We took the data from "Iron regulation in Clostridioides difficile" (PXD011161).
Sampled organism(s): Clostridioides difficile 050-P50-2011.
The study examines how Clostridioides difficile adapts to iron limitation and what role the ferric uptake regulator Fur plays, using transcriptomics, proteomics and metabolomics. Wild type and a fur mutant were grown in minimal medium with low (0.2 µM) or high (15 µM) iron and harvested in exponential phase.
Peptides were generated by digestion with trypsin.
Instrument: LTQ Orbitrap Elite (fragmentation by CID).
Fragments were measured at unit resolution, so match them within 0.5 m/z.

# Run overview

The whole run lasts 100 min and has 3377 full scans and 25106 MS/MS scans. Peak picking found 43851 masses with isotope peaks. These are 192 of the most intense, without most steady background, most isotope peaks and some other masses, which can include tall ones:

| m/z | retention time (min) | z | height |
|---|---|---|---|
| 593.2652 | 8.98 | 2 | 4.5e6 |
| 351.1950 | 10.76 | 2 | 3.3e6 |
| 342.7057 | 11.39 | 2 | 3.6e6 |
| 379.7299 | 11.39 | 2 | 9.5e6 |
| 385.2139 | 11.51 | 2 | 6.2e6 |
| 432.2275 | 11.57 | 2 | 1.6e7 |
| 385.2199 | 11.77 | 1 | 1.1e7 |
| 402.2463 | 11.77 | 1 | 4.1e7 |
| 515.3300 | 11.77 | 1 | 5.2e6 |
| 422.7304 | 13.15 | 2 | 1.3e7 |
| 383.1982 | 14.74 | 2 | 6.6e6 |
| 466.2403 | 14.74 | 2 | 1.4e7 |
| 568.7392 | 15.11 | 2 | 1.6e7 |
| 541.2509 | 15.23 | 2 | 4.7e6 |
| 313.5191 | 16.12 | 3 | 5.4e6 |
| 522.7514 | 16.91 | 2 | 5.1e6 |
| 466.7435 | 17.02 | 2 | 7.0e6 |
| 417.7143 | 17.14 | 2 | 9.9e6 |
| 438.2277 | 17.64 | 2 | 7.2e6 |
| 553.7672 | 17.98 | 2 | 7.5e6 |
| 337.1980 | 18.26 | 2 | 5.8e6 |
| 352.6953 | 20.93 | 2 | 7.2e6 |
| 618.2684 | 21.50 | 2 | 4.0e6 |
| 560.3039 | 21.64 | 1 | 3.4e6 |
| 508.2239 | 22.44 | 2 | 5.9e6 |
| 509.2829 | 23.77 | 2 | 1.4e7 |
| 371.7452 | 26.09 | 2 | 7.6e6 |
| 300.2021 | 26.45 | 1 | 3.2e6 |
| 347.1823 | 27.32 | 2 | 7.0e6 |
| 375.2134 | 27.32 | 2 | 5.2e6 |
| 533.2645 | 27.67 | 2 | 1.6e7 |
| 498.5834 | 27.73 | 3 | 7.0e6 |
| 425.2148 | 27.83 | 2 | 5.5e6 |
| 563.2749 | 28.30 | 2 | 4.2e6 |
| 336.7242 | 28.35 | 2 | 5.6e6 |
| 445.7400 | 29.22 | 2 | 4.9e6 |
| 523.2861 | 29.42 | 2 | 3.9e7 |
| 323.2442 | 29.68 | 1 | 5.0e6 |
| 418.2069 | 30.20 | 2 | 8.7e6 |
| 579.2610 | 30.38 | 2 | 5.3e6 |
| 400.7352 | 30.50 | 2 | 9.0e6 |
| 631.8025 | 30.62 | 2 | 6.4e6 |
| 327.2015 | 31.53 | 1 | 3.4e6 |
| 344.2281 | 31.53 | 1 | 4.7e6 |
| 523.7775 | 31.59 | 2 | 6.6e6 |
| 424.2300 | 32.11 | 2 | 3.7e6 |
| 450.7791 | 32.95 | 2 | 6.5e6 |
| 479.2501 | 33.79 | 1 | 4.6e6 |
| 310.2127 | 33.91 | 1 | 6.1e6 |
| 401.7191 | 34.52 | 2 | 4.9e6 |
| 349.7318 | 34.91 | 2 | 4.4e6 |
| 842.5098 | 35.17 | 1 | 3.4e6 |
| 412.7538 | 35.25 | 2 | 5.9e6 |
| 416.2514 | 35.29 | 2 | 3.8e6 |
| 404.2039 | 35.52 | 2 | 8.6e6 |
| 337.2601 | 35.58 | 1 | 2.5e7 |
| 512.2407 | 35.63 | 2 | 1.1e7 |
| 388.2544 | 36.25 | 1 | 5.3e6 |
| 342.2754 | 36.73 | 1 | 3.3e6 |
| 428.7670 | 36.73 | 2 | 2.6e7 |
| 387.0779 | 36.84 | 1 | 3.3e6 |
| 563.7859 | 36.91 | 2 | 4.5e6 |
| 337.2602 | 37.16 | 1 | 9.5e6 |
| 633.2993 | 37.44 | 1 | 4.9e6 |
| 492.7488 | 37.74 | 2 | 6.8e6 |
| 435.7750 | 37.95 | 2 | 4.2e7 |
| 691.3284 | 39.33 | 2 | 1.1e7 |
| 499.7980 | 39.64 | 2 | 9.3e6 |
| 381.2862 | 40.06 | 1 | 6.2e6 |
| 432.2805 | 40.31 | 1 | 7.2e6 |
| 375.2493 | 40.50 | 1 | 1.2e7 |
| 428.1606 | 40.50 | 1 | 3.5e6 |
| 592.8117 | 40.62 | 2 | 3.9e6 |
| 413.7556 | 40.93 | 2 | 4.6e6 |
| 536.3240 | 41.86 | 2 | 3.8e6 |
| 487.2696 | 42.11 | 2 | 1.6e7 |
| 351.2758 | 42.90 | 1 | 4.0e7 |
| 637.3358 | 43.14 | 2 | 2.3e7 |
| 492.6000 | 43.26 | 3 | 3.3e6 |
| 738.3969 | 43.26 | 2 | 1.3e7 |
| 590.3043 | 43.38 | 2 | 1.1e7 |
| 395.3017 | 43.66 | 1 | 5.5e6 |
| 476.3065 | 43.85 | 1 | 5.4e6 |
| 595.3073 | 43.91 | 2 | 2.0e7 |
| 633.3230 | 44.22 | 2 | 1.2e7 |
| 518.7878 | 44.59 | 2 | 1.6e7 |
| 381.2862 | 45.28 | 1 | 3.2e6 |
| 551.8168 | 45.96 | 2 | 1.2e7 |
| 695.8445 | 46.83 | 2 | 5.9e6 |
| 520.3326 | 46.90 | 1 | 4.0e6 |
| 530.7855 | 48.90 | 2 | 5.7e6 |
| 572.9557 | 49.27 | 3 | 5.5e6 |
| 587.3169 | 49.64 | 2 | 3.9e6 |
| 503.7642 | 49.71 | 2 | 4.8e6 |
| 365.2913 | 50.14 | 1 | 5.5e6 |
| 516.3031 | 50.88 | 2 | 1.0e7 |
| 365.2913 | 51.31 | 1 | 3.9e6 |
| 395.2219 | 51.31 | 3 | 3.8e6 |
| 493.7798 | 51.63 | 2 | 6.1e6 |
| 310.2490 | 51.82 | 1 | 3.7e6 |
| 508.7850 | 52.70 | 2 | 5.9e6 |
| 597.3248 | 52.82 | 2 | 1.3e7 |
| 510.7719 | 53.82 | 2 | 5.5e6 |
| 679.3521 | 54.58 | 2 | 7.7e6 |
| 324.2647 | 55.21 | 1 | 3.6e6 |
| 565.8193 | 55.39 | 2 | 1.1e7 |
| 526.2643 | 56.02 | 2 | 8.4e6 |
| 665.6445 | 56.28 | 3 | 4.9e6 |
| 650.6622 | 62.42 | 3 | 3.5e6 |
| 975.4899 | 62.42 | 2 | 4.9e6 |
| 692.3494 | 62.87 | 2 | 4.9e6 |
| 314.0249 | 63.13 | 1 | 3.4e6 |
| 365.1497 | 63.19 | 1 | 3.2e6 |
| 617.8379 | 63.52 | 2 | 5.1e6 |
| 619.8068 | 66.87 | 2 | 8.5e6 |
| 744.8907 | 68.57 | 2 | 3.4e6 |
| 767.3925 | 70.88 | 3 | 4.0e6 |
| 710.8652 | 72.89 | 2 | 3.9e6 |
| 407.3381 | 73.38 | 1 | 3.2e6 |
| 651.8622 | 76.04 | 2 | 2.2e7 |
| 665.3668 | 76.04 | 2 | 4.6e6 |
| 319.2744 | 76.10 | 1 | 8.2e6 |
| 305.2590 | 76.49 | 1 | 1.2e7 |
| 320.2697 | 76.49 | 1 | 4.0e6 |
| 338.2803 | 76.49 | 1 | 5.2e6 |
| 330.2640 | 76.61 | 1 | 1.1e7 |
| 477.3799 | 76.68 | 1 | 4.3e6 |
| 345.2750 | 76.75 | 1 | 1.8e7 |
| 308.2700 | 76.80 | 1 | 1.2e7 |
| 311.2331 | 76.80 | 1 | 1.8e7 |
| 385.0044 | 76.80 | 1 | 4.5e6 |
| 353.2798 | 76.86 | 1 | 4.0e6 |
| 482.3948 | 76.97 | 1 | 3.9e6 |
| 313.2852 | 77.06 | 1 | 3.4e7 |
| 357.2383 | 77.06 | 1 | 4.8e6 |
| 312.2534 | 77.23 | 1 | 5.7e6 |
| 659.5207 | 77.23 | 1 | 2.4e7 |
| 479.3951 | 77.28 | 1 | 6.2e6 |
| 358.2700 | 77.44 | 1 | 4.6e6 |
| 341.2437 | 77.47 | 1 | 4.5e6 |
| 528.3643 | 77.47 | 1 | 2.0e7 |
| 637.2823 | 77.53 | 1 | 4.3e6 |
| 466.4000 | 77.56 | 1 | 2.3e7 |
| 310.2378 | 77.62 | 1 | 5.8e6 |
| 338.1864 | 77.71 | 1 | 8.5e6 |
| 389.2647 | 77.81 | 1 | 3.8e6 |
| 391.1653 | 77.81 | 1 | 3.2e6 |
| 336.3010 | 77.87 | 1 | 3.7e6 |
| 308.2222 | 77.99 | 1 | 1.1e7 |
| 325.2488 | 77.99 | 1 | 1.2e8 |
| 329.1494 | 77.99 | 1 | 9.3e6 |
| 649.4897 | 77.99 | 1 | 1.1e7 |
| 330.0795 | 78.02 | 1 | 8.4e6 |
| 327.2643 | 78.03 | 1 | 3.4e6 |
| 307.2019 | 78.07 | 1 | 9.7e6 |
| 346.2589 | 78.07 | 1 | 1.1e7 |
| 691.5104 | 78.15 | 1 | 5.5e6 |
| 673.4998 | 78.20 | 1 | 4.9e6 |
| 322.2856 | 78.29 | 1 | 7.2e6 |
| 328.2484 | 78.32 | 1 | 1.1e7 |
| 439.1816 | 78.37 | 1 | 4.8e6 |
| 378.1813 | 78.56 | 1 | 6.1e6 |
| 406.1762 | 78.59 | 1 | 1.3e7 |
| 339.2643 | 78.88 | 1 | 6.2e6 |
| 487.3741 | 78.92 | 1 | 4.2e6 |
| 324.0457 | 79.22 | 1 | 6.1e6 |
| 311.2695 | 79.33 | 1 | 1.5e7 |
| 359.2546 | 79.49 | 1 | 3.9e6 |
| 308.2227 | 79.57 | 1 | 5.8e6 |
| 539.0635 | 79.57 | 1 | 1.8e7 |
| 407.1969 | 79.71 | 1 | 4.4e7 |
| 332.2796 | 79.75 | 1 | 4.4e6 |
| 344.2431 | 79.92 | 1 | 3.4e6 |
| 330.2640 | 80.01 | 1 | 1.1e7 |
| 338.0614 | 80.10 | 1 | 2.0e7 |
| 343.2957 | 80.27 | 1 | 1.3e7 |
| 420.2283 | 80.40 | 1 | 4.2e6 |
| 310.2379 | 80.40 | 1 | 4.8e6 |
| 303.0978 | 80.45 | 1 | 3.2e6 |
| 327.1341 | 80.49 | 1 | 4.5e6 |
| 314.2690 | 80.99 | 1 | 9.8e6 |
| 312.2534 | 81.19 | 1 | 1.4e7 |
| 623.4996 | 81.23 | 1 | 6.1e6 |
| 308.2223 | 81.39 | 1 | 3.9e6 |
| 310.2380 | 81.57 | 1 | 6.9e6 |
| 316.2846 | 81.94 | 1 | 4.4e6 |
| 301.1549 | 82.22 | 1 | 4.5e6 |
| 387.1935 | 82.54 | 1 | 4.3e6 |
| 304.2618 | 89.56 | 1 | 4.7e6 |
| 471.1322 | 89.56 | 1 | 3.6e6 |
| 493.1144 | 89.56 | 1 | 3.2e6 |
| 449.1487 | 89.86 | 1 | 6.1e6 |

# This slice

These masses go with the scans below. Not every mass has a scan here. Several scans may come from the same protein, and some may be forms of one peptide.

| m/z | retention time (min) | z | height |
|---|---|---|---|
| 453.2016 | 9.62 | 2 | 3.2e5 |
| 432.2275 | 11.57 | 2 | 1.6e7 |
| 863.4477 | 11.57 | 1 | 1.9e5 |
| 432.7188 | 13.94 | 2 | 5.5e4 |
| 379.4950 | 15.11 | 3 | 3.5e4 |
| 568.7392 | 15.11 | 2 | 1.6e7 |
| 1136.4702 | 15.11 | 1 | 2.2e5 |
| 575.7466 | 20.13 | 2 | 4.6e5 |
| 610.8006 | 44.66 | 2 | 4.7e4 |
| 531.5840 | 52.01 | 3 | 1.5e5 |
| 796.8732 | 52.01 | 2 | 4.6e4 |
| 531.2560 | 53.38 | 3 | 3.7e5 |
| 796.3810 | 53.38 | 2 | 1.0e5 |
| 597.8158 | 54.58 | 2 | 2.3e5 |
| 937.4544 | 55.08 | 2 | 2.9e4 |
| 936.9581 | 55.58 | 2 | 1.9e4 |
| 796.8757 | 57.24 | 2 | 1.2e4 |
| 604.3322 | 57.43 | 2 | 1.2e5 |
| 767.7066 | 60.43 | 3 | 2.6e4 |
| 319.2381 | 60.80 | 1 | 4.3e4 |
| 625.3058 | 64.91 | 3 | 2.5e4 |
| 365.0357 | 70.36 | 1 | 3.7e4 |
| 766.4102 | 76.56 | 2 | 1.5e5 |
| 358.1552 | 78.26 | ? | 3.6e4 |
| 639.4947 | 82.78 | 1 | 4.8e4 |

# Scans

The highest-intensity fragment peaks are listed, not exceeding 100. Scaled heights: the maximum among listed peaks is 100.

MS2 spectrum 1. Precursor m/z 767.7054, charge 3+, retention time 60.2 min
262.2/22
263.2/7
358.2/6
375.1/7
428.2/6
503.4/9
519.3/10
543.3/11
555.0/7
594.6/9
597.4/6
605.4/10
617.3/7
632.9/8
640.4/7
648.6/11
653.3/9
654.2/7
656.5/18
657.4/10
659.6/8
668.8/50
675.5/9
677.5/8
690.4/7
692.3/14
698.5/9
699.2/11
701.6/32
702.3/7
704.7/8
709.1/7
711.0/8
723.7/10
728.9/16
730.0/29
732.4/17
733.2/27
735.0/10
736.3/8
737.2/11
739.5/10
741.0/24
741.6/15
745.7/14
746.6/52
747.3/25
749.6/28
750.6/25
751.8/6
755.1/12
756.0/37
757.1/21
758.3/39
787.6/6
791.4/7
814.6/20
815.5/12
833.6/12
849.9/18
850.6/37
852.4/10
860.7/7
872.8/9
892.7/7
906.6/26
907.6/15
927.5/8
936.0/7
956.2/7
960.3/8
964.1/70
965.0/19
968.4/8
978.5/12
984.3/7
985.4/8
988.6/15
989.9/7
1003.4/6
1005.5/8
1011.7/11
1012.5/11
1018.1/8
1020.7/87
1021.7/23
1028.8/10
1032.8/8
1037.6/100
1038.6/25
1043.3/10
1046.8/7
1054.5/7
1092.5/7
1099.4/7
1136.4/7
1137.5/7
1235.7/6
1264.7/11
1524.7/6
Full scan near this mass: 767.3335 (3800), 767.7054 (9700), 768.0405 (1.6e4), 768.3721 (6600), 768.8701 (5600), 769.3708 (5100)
Potential peptides:
1. NLM[Oxidation]DLAIIHKTEEEEAADSR	0.98
Marked peaks: b(9) or y(18)^2+ at 1037.6 | b(18)^2+ at 1020.7 | y(17)^2+ at 964.1 | y(13)^2+ at 758.3 | y(12)^2+ at 701.6 | y(19)^3+ at 730.0 | y(16)^2+ or y(8) at 906.6 | y(2) at 262.2 | y(14)^2+ at 814.6 | y(15)^2+ at 849.9 | y(18)^3+ or y(12)-H2O^2+ at 692.3 | b(18)-H2O^2+ at 1011.7 | y(6) at 648.6 | y(11) at 1264.7 | y(5) at 519.3 | y(18)-H2O^2+ at 1028.8 | b(12)^2+ at 698.5 | b(16)^2+ at 927.5 | y(11)^2+ at 632.9 | y(10) at 1136.4 | b(3) at 375.1 | b(13) at 1524.7 | b(3)-NH3 at 358.2 | b(7) at 787.6

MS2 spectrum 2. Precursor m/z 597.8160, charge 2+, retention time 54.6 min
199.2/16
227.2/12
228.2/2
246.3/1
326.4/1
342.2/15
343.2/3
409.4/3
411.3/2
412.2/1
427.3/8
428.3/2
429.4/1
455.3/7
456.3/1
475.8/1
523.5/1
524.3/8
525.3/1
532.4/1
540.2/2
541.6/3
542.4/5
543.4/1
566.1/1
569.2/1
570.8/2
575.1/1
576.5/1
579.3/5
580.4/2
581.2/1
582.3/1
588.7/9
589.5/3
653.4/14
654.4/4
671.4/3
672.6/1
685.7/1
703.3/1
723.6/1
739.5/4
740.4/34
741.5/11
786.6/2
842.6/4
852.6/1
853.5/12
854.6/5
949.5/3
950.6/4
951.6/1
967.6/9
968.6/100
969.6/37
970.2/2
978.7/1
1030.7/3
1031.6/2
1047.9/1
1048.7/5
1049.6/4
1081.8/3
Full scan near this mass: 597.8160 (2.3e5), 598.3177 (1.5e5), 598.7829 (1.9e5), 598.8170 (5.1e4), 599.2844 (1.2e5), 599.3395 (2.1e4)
Potential peptides:
1. LIDLSEN[Deamidated]YVK	0.98
Marked peaks: y(8) at 968.6 | y(8) 13C at 969.6 | y(6) at 740.4 | a(2) at 199.2 | b(3) at 342.2 | y(5) at 653.4 | y(7) at 853.5 | b(2) at 227.2 | y(6) 13C at 741.5 | prec-H2O^2+ at 588.7 | y(4) at 524.3 | a(4) or y(7)^2+ at 427.3 | b(4) at 455.3 | b(9) at 1048.7 | b(5) at 542.4 | y(7) 13C at 854.6 | y(8)-H2O at 950.6 | b(9) 13C at 1049.6 | b(6) at 671.4 | y(9)^2+ at 541.6 | b(8) at 949.5 | y(3) at 409.4 | b(9)-H2O at 1030.7 | b(7) at 786.6 | y(4) 13C at 525.3 | b(4) 13C at 456.3 | y(8)-H2O 13C at 951.6 | b(6) 13C at 672.6 | b(5) 13C at 543.4

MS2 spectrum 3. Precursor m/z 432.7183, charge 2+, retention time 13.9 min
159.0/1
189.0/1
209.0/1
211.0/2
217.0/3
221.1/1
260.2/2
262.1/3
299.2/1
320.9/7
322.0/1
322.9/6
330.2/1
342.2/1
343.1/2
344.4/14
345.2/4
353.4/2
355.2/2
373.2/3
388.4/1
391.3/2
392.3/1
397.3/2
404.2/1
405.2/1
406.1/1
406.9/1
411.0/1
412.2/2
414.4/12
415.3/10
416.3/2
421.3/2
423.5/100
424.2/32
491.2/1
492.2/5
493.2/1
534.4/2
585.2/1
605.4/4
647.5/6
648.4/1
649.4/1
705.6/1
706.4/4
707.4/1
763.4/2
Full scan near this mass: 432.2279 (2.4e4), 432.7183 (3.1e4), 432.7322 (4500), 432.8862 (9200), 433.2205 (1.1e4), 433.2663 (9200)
Potential peptides:
1. TGTLTQ[Deamidated]DK	0.98
Marked peaks: prec-H2O^2+ at 423.5 | y(4) at 492.2 | y(6) at 706.4 | y(5) at 605.4 | y(2) at 262.1 | b(4)-H2O at 355.2 | y(4) 13C at 493.2 | y(6) 13C at 707.4

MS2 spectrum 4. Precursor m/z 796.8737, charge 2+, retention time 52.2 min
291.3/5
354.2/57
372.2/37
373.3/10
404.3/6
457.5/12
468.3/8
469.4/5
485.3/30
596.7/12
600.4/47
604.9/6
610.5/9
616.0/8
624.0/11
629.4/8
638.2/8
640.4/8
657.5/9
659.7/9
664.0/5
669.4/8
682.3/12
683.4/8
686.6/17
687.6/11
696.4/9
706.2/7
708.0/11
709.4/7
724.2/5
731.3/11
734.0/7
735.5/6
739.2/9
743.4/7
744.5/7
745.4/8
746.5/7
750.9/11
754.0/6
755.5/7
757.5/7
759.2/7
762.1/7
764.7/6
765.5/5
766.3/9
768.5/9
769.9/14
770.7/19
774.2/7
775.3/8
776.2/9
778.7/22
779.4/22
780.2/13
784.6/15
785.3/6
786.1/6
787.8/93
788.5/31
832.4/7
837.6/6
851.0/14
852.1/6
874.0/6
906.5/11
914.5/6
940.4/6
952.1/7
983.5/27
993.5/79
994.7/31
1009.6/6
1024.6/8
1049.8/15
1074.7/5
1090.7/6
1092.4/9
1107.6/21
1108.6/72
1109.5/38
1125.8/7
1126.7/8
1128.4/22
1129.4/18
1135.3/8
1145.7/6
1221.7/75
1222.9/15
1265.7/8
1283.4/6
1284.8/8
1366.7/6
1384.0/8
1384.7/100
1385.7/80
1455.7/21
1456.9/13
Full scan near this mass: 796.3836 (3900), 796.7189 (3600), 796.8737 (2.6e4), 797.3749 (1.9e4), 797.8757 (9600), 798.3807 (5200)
Potential peptides:
1. HAYLN[Deamidated]SYFQTGYK	0.99
Marked peaks: y(11) at 1384.7 | prec-H2O^2+ at 787.8 | y(11) 13C at 1385.7 | y(8) at 993.5 | y(10) at 1221.7 | y(9) at 1108.6 | b(3)-H2O at 354.2 | b(5) at 600.4 | y(9) 13C at 1109.5 | b(3) at 372.2 | y(8) 13C at 994.7 | b(4) at 485.3 | b(9)-H2O at 1107.6 | y(12) at 1455.7 | y(10) 13C at 1222.9 | y(12) 13C at 1456.9 | y(7) at 906.5 | b(3) 13C at 373.3 | b(11)-H2O at 1265.7 | b(6)-H2O at 669.4 | y(4) at 468.3 | y(6) at 743.4 | b(7)-H2O at 832.4 | b(9) at 1125.8 | y(9)-H2O at 1090.7 | y(11)-H2O at 1366.7

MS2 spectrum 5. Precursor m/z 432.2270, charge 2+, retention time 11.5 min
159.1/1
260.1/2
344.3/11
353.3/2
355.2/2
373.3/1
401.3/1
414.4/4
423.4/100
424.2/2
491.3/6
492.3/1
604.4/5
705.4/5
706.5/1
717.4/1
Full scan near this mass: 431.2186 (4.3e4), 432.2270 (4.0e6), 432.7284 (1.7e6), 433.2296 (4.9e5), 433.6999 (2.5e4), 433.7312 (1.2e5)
Potential peptides:
1. TGTLTQDK	0.99
Marked peaks: prec-H2O^2+ at 423.4 | y(6)-H2O^2+ at 344.3 | y(4) at 491.3 | y(5) at 604.4 | y(6) at 705.4 | y(6)^2+ at 353.3 | b(3) at 260.1 | b(4)-H2O at 355.2 | y(6) 13C at 706.5 | b(2) at 159.1 | y(4) 13C at 492.3 | b(7) at 717.4

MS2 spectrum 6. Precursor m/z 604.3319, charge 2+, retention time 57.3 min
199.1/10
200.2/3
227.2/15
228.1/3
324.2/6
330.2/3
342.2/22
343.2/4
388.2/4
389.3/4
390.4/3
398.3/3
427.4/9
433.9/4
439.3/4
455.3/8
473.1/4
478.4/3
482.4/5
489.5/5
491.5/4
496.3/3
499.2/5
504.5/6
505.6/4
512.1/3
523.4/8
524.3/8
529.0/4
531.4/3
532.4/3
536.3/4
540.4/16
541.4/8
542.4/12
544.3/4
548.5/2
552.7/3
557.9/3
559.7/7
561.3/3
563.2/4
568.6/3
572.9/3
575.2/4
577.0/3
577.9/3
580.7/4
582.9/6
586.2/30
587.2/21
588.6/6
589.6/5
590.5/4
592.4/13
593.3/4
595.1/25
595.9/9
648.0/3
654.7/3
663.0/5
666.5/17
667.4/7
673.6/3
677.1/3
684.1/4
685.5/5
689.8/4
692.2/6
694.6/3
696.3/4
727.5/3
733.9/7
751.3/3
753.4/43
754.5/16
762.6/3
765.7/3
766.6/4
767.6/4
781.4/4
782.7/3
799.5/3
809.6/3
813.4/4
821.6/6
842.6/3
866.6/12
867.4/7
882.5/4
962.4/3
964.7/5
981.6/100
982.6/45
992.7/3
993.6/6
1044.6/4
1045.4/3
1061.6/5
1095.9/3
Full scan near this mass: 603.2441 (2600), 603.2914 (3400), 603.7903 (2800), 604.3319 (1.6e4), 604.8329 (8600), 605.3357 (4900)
Compared with scan 2, this peptide measures about 13.03 Da heavier. Shared peaks include that scan's b(2), b(3), b(4) and b(5). Shifted by that mass: that scan's b(7) to 799.5, b(8) to 962.4, b(9) to 1061.6, y(5) to 666.5, y(6) to 753.4.
Potential peptides:
1. LIDLSE[Methyl]NYVK	0.90
Marked peaks: y(8) at 981.6 | y(8) 13C at 982.6 | y(6) at 753.4 | prec-H2O^2+ at 595.1 | b(3) at 342.2 | y(5) at 666.5 | y(6) 13C at 754.5 | b(2) at 227.2 | y(7) at 866.6 | b(5) at 542.4 | a(2) at 199.1 | a(4) at 427.4 | y(4) at 523.4 | b(4) at 455.3 | y(7) 13C at 867.4 | b(3)-H2O at 324.2 | b(9) at 1061.6 | b(6) at 685.5 | b(9)-NH3 at 1044.6 | b(8) at 962.4 | b(7) at 799.5

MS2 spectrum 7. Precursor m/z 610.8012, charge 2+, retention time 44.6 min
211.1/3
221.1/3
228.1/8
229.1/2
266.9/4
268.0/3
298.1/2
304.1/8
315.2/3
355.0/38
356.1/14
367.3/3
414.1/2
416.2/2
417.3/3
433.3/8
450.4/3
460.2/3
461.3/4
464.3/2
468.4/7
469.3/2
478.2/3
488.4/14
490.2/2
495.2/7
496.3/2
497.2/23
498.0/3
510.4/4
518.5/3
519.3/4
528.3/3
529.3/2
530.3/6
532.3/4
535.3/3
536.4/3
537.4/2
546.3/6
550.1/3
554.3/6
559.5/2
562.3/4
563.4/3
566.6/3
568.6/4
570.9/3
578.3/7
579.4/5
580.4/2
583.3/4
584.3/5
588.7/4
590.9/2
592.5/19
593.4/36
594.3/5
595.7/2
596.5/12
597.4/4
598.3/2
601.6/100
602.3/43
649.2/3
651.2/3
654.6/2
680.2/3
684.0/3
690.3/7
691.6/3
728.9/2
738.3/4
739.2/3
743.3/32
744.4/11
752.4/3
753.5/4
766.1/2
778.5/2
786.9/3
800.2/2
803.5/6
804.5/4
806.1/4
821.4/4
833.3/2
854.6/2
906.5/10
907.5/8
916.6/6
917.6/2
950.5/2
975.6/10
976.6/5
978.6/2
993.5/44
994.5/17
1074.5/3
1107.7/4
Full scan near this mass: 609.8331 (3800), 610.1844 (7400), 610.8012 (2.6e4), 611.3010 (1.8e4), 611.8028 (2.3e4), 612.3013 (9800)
Compared with scan 4, the neutral mass is about 372.14 Da lighter. Shared peaks include scan 4's y(4), y(6), y(7) and y(8). Shifted by that mass: that scan's b(5) to 228.1 (b(2) here), b(9) to 753.5 (b(6) here).
Potential peptides:
1. LNSYFQTGYK	0.99
Marked peaks: prec-H2O^2+ at 601.6 | y(8) at 993.5 | y(6) at 743.3 | y(8)^2+ at 497.2 | y(8) 13C at 994.5 | y(8)-H2O^2+ at 488.4 | y(5) at 596.5 | y(6) 13C at 744.4 | y(8)-H2O at 975.6 | y(7) at 906.5 | b(2) at 228.1 | y(5)-H2O at 578.3 | y(4) at 468.4 | b(4)-NH3 at 461.3 | b(6) at 753.5 | b(3) at 315.2 | b(4) at 478.2 | b(4)-H2O at 460.2 | y(3) at 367.3 | b(9) at 1074.5 | b(2)-NH3 at 211.1 | y(4) 13C at 469.3 | b(3)-NH3 at 298.1

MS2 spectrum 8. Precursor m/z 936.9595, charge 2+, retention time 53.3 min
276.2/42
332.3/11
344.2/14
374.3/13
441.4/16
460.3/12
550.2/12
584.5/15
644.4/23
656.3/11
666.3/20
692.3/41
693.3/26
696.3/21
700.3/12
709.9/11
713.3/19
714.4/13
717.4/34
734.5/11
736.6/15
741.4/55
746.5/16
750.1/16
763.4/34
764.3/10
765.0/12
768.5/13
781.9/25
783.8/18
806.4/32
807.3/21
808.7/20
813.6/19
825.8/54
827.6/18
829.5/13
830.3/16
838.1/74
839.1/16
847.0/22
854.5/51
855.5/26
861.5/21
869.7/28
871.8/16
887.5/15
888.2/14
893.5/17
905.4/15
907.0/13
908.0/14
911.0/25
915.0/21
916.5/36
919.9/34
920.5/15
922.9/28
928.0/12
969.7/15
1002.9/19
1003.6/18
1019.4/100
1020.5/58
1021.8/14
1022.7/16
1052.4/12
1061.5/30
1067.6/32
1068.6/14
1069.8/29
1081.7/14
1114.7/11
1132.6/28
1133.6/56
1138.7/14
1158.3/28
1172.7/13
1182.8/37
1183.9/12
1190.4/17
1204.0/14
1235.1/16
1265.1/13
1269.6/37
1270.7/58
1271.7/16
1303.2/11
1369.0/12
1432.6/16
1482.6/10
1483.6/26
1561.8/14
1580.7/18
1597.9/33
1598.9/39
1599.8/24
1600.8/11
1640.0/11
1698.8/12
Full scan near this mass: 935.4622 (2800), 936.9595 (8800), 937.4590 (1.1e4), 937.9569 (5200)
Potential peptides:
1. VVLEYHLNVNGEDDTR	0.99
Marked peaks: y(9) at 1019.4 | y(14)^2+ at 838.1 | y(9) 13C at 1020.5 | b(6) at 741.4 | b(7) at 854.5 | y(2) at 276.2 | y(6) at 692.3 | b(14) 13C at 1598.9 | y(11) at 1269.6 | b(14) at 1597.9 | b(9) at 1067.6 | y(7) at 806.4 | y(10) at 1132.6 | b(7) 13C at 855.5 | y(7) 13C at 807.3 | a(6) at 713.3 | b(14)-NH3 at 1580.7 | b(4) at 441.4 | y(12) at 1432.6 | y(15)^2+ or y(8)-H2O at 887.5 | y(8) at 905.4 | b(9) 13C at 1068.6 | y(13) at 1561.8 | prec-H2O^2+ at 928.0 | b(15) at 1698.8 | b(13) at 1482.6

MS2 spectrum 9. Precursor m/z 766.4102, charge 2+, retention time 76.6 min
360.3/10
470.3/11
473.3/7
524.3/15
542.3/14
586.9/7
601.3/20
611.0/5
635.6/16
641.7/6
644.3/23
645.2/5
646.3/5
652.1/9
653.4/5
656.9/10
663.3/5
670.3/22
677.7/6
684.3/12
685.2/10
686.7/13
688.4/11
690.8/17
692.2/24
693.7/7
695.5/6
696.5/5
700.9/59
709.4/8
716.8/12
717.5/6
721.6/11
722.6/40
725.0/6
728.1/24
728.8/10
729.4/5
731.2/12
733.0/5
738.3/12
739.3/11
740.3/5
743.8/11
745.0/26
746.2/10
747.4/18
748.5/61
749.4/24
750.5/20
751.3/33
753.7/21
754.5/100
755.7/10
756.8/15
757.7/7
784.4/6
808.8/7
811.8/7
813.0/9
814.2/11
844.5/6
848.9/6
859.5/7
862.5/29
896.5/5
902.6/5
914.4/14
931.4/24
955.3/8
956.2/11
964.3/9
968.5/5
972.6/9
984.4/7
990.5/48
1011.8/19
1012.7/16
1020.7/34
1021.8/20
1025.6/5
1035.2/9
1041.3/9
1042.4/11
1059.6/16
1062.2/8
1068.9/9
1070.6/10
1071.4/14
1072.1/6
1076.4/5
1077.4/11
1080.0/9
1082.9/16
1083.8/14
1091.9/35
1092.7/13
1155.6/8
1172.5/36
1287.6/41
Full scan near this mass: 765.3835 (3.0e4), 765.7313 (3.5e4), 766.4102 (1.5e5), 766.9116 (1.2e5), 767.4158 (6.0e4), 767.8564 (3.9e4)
Potential peptides:
1. NLNSIQNFGAIDIL	0.99
Marked peaks: y(7) at 748.5 | y(9) at 990.5 | b(12) at 1287.6 | b(11) at 1172.5 | y(8) at 862.5 | y(7) 13C at 749.4 | b(8) at 931.4 | b(6) at 670.3 | y(6) at 601.3 | b(10) at 1059.6 | b(5)-H2O at 524.3 | b(8)-NH3 at 914.4 | b(5) at 542.3 | b(10)-NH3 at 1042.4 | y(3) at 360.3 | b(11)-NH3 at 1155.6 | y(4) at 473.3 | y(8)-H2O at 844.5 | b(7) at 784.4 | b(6)-NH3 at 653.4

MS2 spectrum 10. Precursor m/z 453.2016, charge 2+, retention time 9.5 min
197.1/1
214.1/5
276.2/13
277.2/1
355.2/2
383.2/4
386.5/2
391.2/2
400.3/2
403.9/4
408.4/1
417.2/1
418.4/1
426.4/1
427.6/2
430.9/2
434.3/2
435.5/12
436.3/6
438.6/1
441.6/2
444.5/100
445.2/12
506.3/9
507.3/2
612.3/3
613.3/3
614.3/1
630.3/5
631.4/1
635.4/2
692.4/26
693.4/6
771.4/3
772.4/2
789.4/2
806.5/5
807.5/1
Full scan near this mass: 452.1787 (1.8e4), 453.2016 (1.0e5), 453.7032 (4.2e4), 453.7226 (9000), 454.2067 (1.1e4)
Against scan 8, this peptide measures about 967.52 Da lighter. The peaks in common include scan 8's y(2), y(6) and y(7). Moved by the same mass: that scan's b(14) to 630.3 (b(6) here).
Potential peptides:
1. VNGEDDTR	0.99
Marked peaks: prec-H2O^2+ at 444.5 | y(6) at 692.4 | y(2) at 276.2 | prec-NH3^2+ at 445.2 | y(4) at 506.3 | y(6) 13C at 693.4 | b(6) at 630.3 | b(2) at 214.1 | y(7) at 806.5 | b(4)-NH3 at 383.2 | y(7)^2+ at 403.9 | b(6)-NH3 at 613.3 | b(6)-H2O at 612.3 | y(4) 13C at 507.3 | y(3) at 391.2 | y(7)-NH3 at 789.4 | b(4) at 400.3 | y(7) 13C at 807.5 | b(6) 13C at 631.4 | b(6)-NH3 13C at 614.3

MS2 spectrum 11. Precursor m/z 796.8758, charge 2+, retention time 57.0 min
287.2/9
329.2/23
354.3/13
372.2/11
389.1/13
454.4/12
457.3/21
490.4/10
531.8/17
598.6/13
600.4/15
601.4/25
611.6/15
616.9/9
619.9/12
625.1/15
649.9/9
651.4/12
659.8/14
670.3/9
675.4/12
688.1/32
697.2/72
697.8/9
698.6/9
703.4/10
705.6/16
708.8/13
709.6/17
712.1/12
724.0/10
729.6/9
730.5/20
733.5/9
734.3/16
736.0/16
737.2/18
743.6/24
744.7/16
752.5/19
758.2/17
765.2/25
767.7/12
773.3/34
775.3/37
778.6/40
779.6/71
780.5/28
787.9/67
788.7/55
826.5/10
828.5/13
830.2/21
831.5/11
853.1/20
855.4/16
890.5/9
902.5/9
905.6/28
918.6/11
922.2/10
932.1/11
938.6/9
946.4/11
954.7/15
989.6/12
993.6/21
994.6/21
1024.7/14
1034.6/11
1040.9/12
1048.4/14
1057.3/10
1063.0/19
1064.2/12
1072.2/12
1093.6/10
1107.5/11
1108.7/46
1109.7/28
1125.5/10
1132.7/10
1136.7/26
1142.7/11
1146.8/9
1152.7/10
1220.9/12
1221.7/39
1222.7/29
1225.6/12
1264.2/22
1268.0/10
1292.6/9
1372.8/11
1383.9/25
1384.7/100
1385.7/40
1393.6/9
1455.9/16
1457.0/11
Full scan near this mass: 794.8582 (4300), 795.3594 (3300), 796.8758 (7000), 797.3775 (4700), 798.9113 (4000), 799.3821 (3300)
Same precursor as scan 4, but 5 min later. Shared peaks include scan 4's b(5), b(9), y(6), y(8), y(9), y(10), y(11) and y(12).
Potential peptides:
1. HAYLN[Deamidated]SYFQTGYK	0.85
2. HAYLNSYFQ[Deamidated]TGYK	0.10
Marked peaks (top candidate): y(11) at 1384.7 | prec-H2O^2+ at 787.9 | y(9) at 1108.7 | y(11) 13C at 1385.7 | y(10) at 1221.7 | y(10) 13C at 1222.7 | y(9) 13C at 1109.7 | y(6) at 743.6 | y(8) at 993.6 | y(12) at 1455.9 | y(10)^2+ at 611.6 | b(5) at 600.4 | b(3)-H2O at 354.3 | y(12) 13C at 1457.0 | b(3) at 372.2 | b(9) at 1125.5

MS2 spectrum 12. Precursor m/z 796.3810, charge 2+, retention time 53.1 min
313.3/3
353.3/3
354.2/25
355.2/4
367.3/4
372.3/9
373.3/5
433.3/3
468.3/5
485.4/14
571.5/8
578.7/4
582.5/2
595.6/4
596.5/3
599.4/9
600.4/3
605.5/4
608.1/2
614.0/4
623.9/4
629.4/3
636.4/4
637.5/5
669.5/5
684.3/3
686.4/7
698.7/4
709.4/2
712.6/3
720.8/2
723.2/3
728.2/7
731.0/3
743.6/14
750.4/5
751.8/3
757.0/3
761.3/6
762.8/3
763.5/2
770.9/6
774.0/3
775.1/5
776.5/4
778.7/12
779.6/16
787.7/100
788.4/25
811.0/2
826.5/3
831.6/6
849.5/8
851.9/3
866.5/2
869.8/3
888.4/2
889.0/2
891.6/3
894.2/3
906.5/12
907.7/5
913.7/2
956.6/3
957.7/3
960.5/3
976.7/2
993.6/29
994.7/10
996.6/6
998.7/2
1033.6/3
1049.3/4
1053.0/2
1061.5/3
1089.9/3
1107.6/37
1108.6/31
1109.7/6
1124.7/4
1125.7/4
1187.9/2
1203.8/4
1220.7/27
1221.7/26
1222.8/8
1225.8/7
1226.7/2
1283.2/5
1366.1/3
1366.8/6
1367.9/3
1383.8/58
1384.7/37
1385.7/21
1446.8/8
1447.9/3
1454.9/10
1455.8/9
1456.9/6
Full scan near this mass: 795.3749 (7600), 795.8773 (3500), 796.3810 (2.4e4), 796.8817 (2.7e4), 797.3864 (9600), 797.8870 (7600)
Compared with scan 4, this peptide measures about 0.99 Da lighter. Recurring here: scan 4's b(3), b(4), y(4), y(6), y(7) and y(8).
Potential peptides:
1. HAYLNSYFQTGYK	0.99
Marked peaks: prec-H2O^2+ at 787.7 | y(11) at 1383.8 | y(11) 13C at 1384.7 | y(9) at 1107.6 | y(9) 13C at 1108.6 | y(8) at 993.6 | y(10) at 1220.7 | b(3)-H2O at 354.2 | b(4) at 485.4 | y(6) at 743.6 | y(7) at 906.5 | y(12) at 1454.9 | y(8) 13C at 994.7 | b(3) at 372.3 | b(5) at 599.4 | y(12) 13C at 1455.8 | b(7) at 849.5 | a(5) at 571.5 | b(10) at 1225.8 | b(6) at 686.4 | y(11)-NH3 at 1366.8 | b(8) at 996.6 | y(7) 13C at 907.7 | y(4) at 468.3 | b(9) at 1124.7 | y(3) at 367.3 | b(3)-H2O 13C at 355.2 | y(11)-NH3 13C at 1367.9 | b(5) 13C at 600.4 | b(10) 13C at 1226.7

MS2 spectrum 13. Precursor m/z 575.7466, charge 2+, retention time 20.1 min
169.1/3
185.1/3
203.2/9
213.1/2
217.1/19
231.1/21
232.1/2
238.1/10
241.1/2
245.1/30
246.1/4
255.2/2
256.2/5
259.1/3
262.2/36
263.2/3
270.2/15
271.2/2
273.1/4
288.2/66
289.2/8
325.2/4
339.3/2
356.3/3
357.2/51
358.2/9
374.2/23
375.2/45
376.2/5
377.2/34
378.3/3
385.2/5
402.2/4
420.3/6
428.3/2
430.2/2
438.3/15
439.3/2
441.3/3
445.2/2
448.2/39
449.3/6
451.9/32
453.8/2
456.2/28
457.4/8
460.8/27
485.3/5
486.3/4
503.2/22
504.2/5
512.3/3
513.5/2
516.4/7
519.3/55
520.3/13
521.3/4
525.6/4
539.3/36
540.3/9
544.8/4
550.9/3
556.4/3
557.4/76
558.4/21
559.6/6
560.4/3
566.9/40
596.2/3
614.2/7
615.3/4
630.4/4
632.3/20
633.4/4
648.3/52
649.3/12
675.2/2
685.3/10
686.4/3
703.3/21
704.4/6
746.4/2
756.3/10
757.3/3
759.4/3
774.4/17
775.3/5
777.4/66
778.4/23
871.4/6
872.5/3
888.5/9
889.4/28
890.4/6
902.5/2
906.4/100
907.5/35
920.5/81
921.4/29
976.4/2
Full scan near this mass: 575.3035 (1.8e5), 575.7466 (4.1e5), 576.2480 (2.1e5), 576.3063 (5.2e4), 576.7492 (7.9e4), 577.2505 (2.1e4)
Against scan 1, the neutral mass is about 1150.62 Da lighter. Shared peaks include that scan's y(2), y(5) and y(6). Moved by the same mass: that scan's b(13) to 374.2 (b(3) here).
Potential peptides:
1. TEE[Methyl]EEAADSR	0.80
2. TE[Methyl]EEEAADSR	0.05
Marked peaks (top candidate): y(8) at 920.5 | y(7) at 777.4 | y(5) at 519.3 | y(6) at 648.3 | prec-H2O^2+ at 566.9 | y(4) at 448.2 | y(2) at 262.2 | y(3) at 377.2 | y(8) 13C at 921.4 | b(8) at 889.4 | y(8)^2+ at 460.8 | y(7) 13C at 778.4 | b(3) at 374.2 | b(4) at 503.2 | b(6) at 703.3 | b(2) at 231.1 | b(5) at 632.3 | b(7) at 774.4 | y(5) 13C at 520.3 | y(6) 13C at 649.3 | b(6)-H2O at 685.3 | b(7)-H2O at 756.3 | a(2) at 203.2 | b(5)-H2O at 614.2 | b(6) 13C at 704.4 | b(8)-H2O at 871.4 | y(4) 13C at 449.3 | b(8) 13C at 890.4 | b(7) 13C at 775.3 | b(4)-H2O at 485.3 | b(4) 13C at 504.2 | y(6)-H2O at 630.4 | b(5) 13C at 633.4 | y(3) 13C at 378.3 | b(8)-H2O 13C at 872.5 | b(6)-H2O 13C at 686.4 | y(7)-H2O at 759.4 | b(7)-H2O 13C at 757.3 | b(2)-H2O at 213.1 | y(8)-H2O at 902.5 | a(7) at 746.4 | y(4)-H2O at 430.2 | b(9) at 976.4

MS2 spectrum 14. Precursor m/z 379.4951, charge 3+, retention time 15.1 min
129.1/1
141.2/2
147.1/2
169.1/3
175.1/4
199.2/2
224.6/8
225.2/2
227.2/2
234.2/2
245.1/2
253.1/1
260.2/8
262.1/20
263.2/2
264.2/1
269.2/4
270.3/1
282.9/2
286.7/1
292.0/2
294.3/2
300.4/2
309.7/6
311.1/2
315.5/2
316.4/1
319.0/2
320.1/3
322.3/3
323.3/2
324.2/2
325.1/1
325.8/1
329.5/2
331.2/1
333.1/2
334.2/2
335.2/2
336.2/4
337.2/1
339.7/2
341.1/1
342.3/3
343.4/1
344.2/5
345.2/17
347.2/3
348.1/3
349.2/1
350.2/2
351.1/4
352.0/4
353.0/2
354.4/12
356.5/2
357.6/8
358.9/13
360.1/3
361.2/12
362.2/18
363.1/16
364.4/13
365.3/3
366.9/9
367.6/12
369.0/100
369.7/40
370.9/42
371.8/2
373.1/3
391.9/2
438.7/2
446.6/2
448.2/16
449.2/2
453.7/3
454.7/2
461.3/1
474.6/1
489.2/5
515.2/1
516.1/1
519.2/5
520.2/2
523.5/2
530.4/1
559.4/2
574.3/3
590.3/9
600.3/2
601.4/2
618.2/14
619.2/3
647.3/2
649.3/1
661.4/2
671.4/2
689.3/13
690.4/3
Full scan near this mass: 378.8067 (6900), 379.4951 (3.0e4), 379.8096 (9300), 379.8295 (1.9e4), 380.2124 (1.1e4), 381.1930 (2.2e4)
Compared with scan 1, the neutral mass is about 1164.63 Da lighter. The peaks in common include that scan's y(2) and y(5). Shifted by that mass, divided by the ion's charge: scan 1's b(16)^2+ to 345.2 (b(6)^2+ here).
Potential peptides:
1. TEEEEAADSR	0.99
Marked peaks: y(2) at 262.1 | b(6)^2+ at 345.2 | y(4) at 448.2 | b(5) at 618.2 | b(6) at 689.3 | y(4)^2+ at 224.6 | y(5)^2+ at 260.2 | y(5) at 519.2 | b(4) at 489.2 | y(1) at 175.1 | b(6) 13C at 690.4 | b(5) 13C at 619.2 | y(8)^2+ at 453.7 | y(5) 13C at 520.2 | y(4) 13C at 449.2

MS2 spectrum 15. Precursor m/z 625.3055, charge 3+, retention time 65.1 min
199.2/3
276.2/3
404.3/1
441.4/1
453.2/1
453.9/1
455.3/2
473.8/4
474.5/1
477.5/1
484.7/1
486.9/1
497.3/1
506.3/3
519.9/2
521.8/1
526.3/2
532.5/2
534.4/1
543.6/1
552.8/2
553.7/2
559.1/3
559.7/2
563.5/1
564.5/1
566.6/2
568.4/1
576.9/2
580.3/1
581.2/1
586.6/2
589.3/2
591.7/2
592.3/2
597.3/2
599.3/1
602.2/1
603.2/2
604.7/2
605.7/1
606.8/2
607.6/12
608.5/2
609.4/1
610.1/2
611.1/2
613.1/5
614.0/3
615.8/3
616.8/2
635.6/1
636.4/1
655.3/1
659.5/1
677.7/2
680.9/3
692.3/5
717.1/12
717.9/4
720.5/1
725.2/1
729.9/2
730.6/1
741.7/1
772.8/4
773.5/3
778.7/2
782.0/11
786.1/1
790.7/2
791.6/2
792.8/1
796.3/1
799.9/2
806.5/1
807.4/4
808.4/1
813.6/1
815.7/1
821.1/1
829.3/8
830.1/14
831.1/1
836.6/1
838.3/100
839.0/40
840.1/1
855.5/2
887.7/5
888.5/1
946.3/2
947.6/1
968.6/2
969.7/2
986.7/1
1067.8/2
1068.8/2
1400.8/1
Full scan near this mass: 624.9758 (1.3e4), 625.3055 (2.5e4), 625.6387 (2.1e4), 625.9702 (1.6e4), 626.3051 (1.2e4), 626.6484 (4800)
Compared with scan 8, this peptide measures about 0.99 Da heavier. Shared peaks include scan 8's y(2), y(6) and y(14)^2+.
Potential peptides:
1. VVLEYHLNVN[Deamidated]GEDDTR	0.95
Marked peaks: y(14)^2+ at 838.3 | y(14)-NH3^2+ at 830.1 | y(12)^2+ at 717.1 | y(13)^2+ at 782.0 | y(14)-H2O^2+ at 829.3 | y(6) at 692.3 | y(7) at 807.4 | b(2) at 199.2 | y(2) at 276.2 | y(4) at 506.3 | b(8) at 968.6 | b(14)^2+ at 799.9 | b(8) 13C at 969.7 | y(7) 13C at 808.4

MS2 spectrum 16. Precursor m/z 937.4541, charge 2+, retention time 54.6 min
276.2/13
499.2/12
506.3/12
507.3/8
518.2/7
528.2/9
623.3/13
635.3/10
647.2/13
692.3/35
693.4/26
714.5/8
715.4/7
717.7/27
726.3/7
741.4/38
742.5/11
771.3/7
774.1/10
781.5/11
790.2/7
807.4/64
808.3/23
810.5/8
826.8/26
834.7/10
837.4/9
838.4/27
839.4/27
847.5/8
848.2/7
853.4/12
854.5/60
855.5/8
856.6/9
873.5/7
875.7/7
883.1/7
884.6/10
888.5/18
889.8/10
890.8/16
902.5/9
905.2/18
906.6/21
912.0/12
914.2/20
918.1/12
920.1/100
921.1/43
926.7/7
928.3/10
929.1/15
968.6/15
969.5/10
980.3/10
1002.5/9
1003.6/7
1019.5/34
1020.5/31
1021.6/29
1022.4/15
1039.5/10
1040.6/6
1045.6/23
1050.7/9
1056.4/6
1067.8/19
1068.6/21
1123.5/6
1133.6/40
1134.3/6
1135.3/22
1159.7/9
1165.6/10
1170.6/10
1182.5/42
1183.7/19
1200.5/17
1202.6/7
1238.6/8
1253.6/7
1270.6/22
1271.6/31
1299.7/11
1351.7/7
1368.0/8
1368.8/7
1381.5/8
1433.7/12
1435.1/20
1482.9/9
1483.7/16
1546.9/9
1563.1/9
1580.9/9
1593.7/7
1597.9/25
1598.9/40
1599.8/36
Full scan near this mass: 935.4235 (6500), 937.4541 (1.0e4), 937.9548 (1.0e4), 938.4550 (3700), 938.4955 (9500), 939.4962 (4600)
The same neutral mass as scan 15, in a different charge state, but 11 min earlier. Shared peaks include scan 15's b(8), y(2), y(4), y(6) and y(7).
Potential peptides:
1. VVLEYHLNVN[Deamidated]GEDDTR	0.99
Marked peaks: y(7) at 807.4 | b(7) at 854.5 | y(10) at 1133.6 | b(14) at 1598.9 | b(6) at 741.4 | b(14) 13C at 1599.8 | y(6) at 692.3 | y(9) at 1020.5 | y(7) 13C at 808.3 | y(11) at 1270.6 | y(8) at 906.6 | b(13) at 1483.7 | b(8) at 968.6 | y(2) at 276.2 | y(4) at 506.3 | y(12) at 1433.7 | b(6) 13C at 742.5 | b(8) 13C at 969.5 | y(5) at 635.3 | b(10)-NH3 at 1165.6 | y(9)-H2O at 1002.5 | b(14)-H2O at 1580.9 | b(7) 13C at 855.5 | y(9)-H2O 13C at 1003.6 | y(11)-NH3 at 1253.6 | b(12)-NH3 at 1351.7

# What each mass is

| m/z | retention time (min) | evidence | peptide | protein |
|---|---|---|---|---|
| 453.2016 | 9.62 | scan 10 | VNGEDDTR | mgtA |
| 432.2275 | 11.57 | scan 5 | TGTLTQDK | mgtA |
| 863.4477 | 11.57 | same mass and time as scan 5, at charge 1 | TGTLTQDK | mgtA |
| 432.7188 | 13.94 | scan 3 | TGTLTQ[Deamidated]DK | mgtA |
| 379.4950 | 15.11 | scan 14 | TEEEEAADSR | mgtA |
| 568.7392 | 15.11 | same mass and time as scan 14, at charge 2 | TEEEEAADSR | mgtA |
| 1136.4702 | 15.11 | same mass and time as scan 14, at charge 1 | TEEEEAADSR | mgtA |
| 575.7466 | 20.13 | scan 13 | TEE[Methyl]EEAADSR (site uncertain) | mgtA |
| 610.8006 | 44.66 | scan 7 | LNSYFQTGYK | mgtA |
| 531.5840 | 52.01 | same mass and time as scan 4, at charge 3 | HAYLN[Deamidated]SYFQTGYK | mgtA |
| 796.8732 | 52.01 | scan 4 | HAYLN[Deamidated]SYFQTGYK | mgtA |
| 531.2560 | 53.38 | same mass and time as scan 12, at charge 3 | HAYLNSYFQTGYK | mgtA |
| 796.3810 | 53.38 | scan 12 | HAYLNSYFQTGYK | mgtA |
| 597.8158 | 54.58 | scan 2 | LIDLSEN[Deamidated]YVK | mgtA |
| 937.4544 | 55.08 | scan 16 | VVLEYHLNVN[Deamidated]GEDDTR | mgtA |
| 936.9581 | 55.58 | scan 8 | VVLEYHLNVNGEDDTR | mgtA |
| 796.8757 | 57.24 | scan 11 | HAYLN[Deamidated]SYFQTGYK (site uncertain) | mgtA |
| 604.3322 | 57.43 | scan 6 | LIDLSE[Methyl]NYVK | mgtA |
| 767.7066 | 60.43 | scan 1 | NLM[Oxidation]DLAIIHKTEEEEAADSR | mgtA |
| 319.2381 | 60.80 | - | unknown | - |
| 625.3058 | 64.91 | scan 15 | VVLEYHLNVN[Deamidated]GEDDTR | mgtA |
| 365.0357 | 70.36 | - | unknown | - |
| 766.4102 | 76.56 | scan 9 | NLNSIQNFGAIDIL | mgtA |
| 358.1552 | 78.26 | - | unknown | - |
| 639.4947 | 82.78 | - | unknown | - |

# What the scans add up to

- Scans 1, 2, 3, 4, 5, 6, 7, 8, 9, 10, 11, 12, 13, 14, 15 and 16: 9 peptides of Magnesium-transporting ATPase, P-type 1 (mgtA, Q180M0). These scans cover residues 351-364, 369-392 and 396-438 of its 921 residues.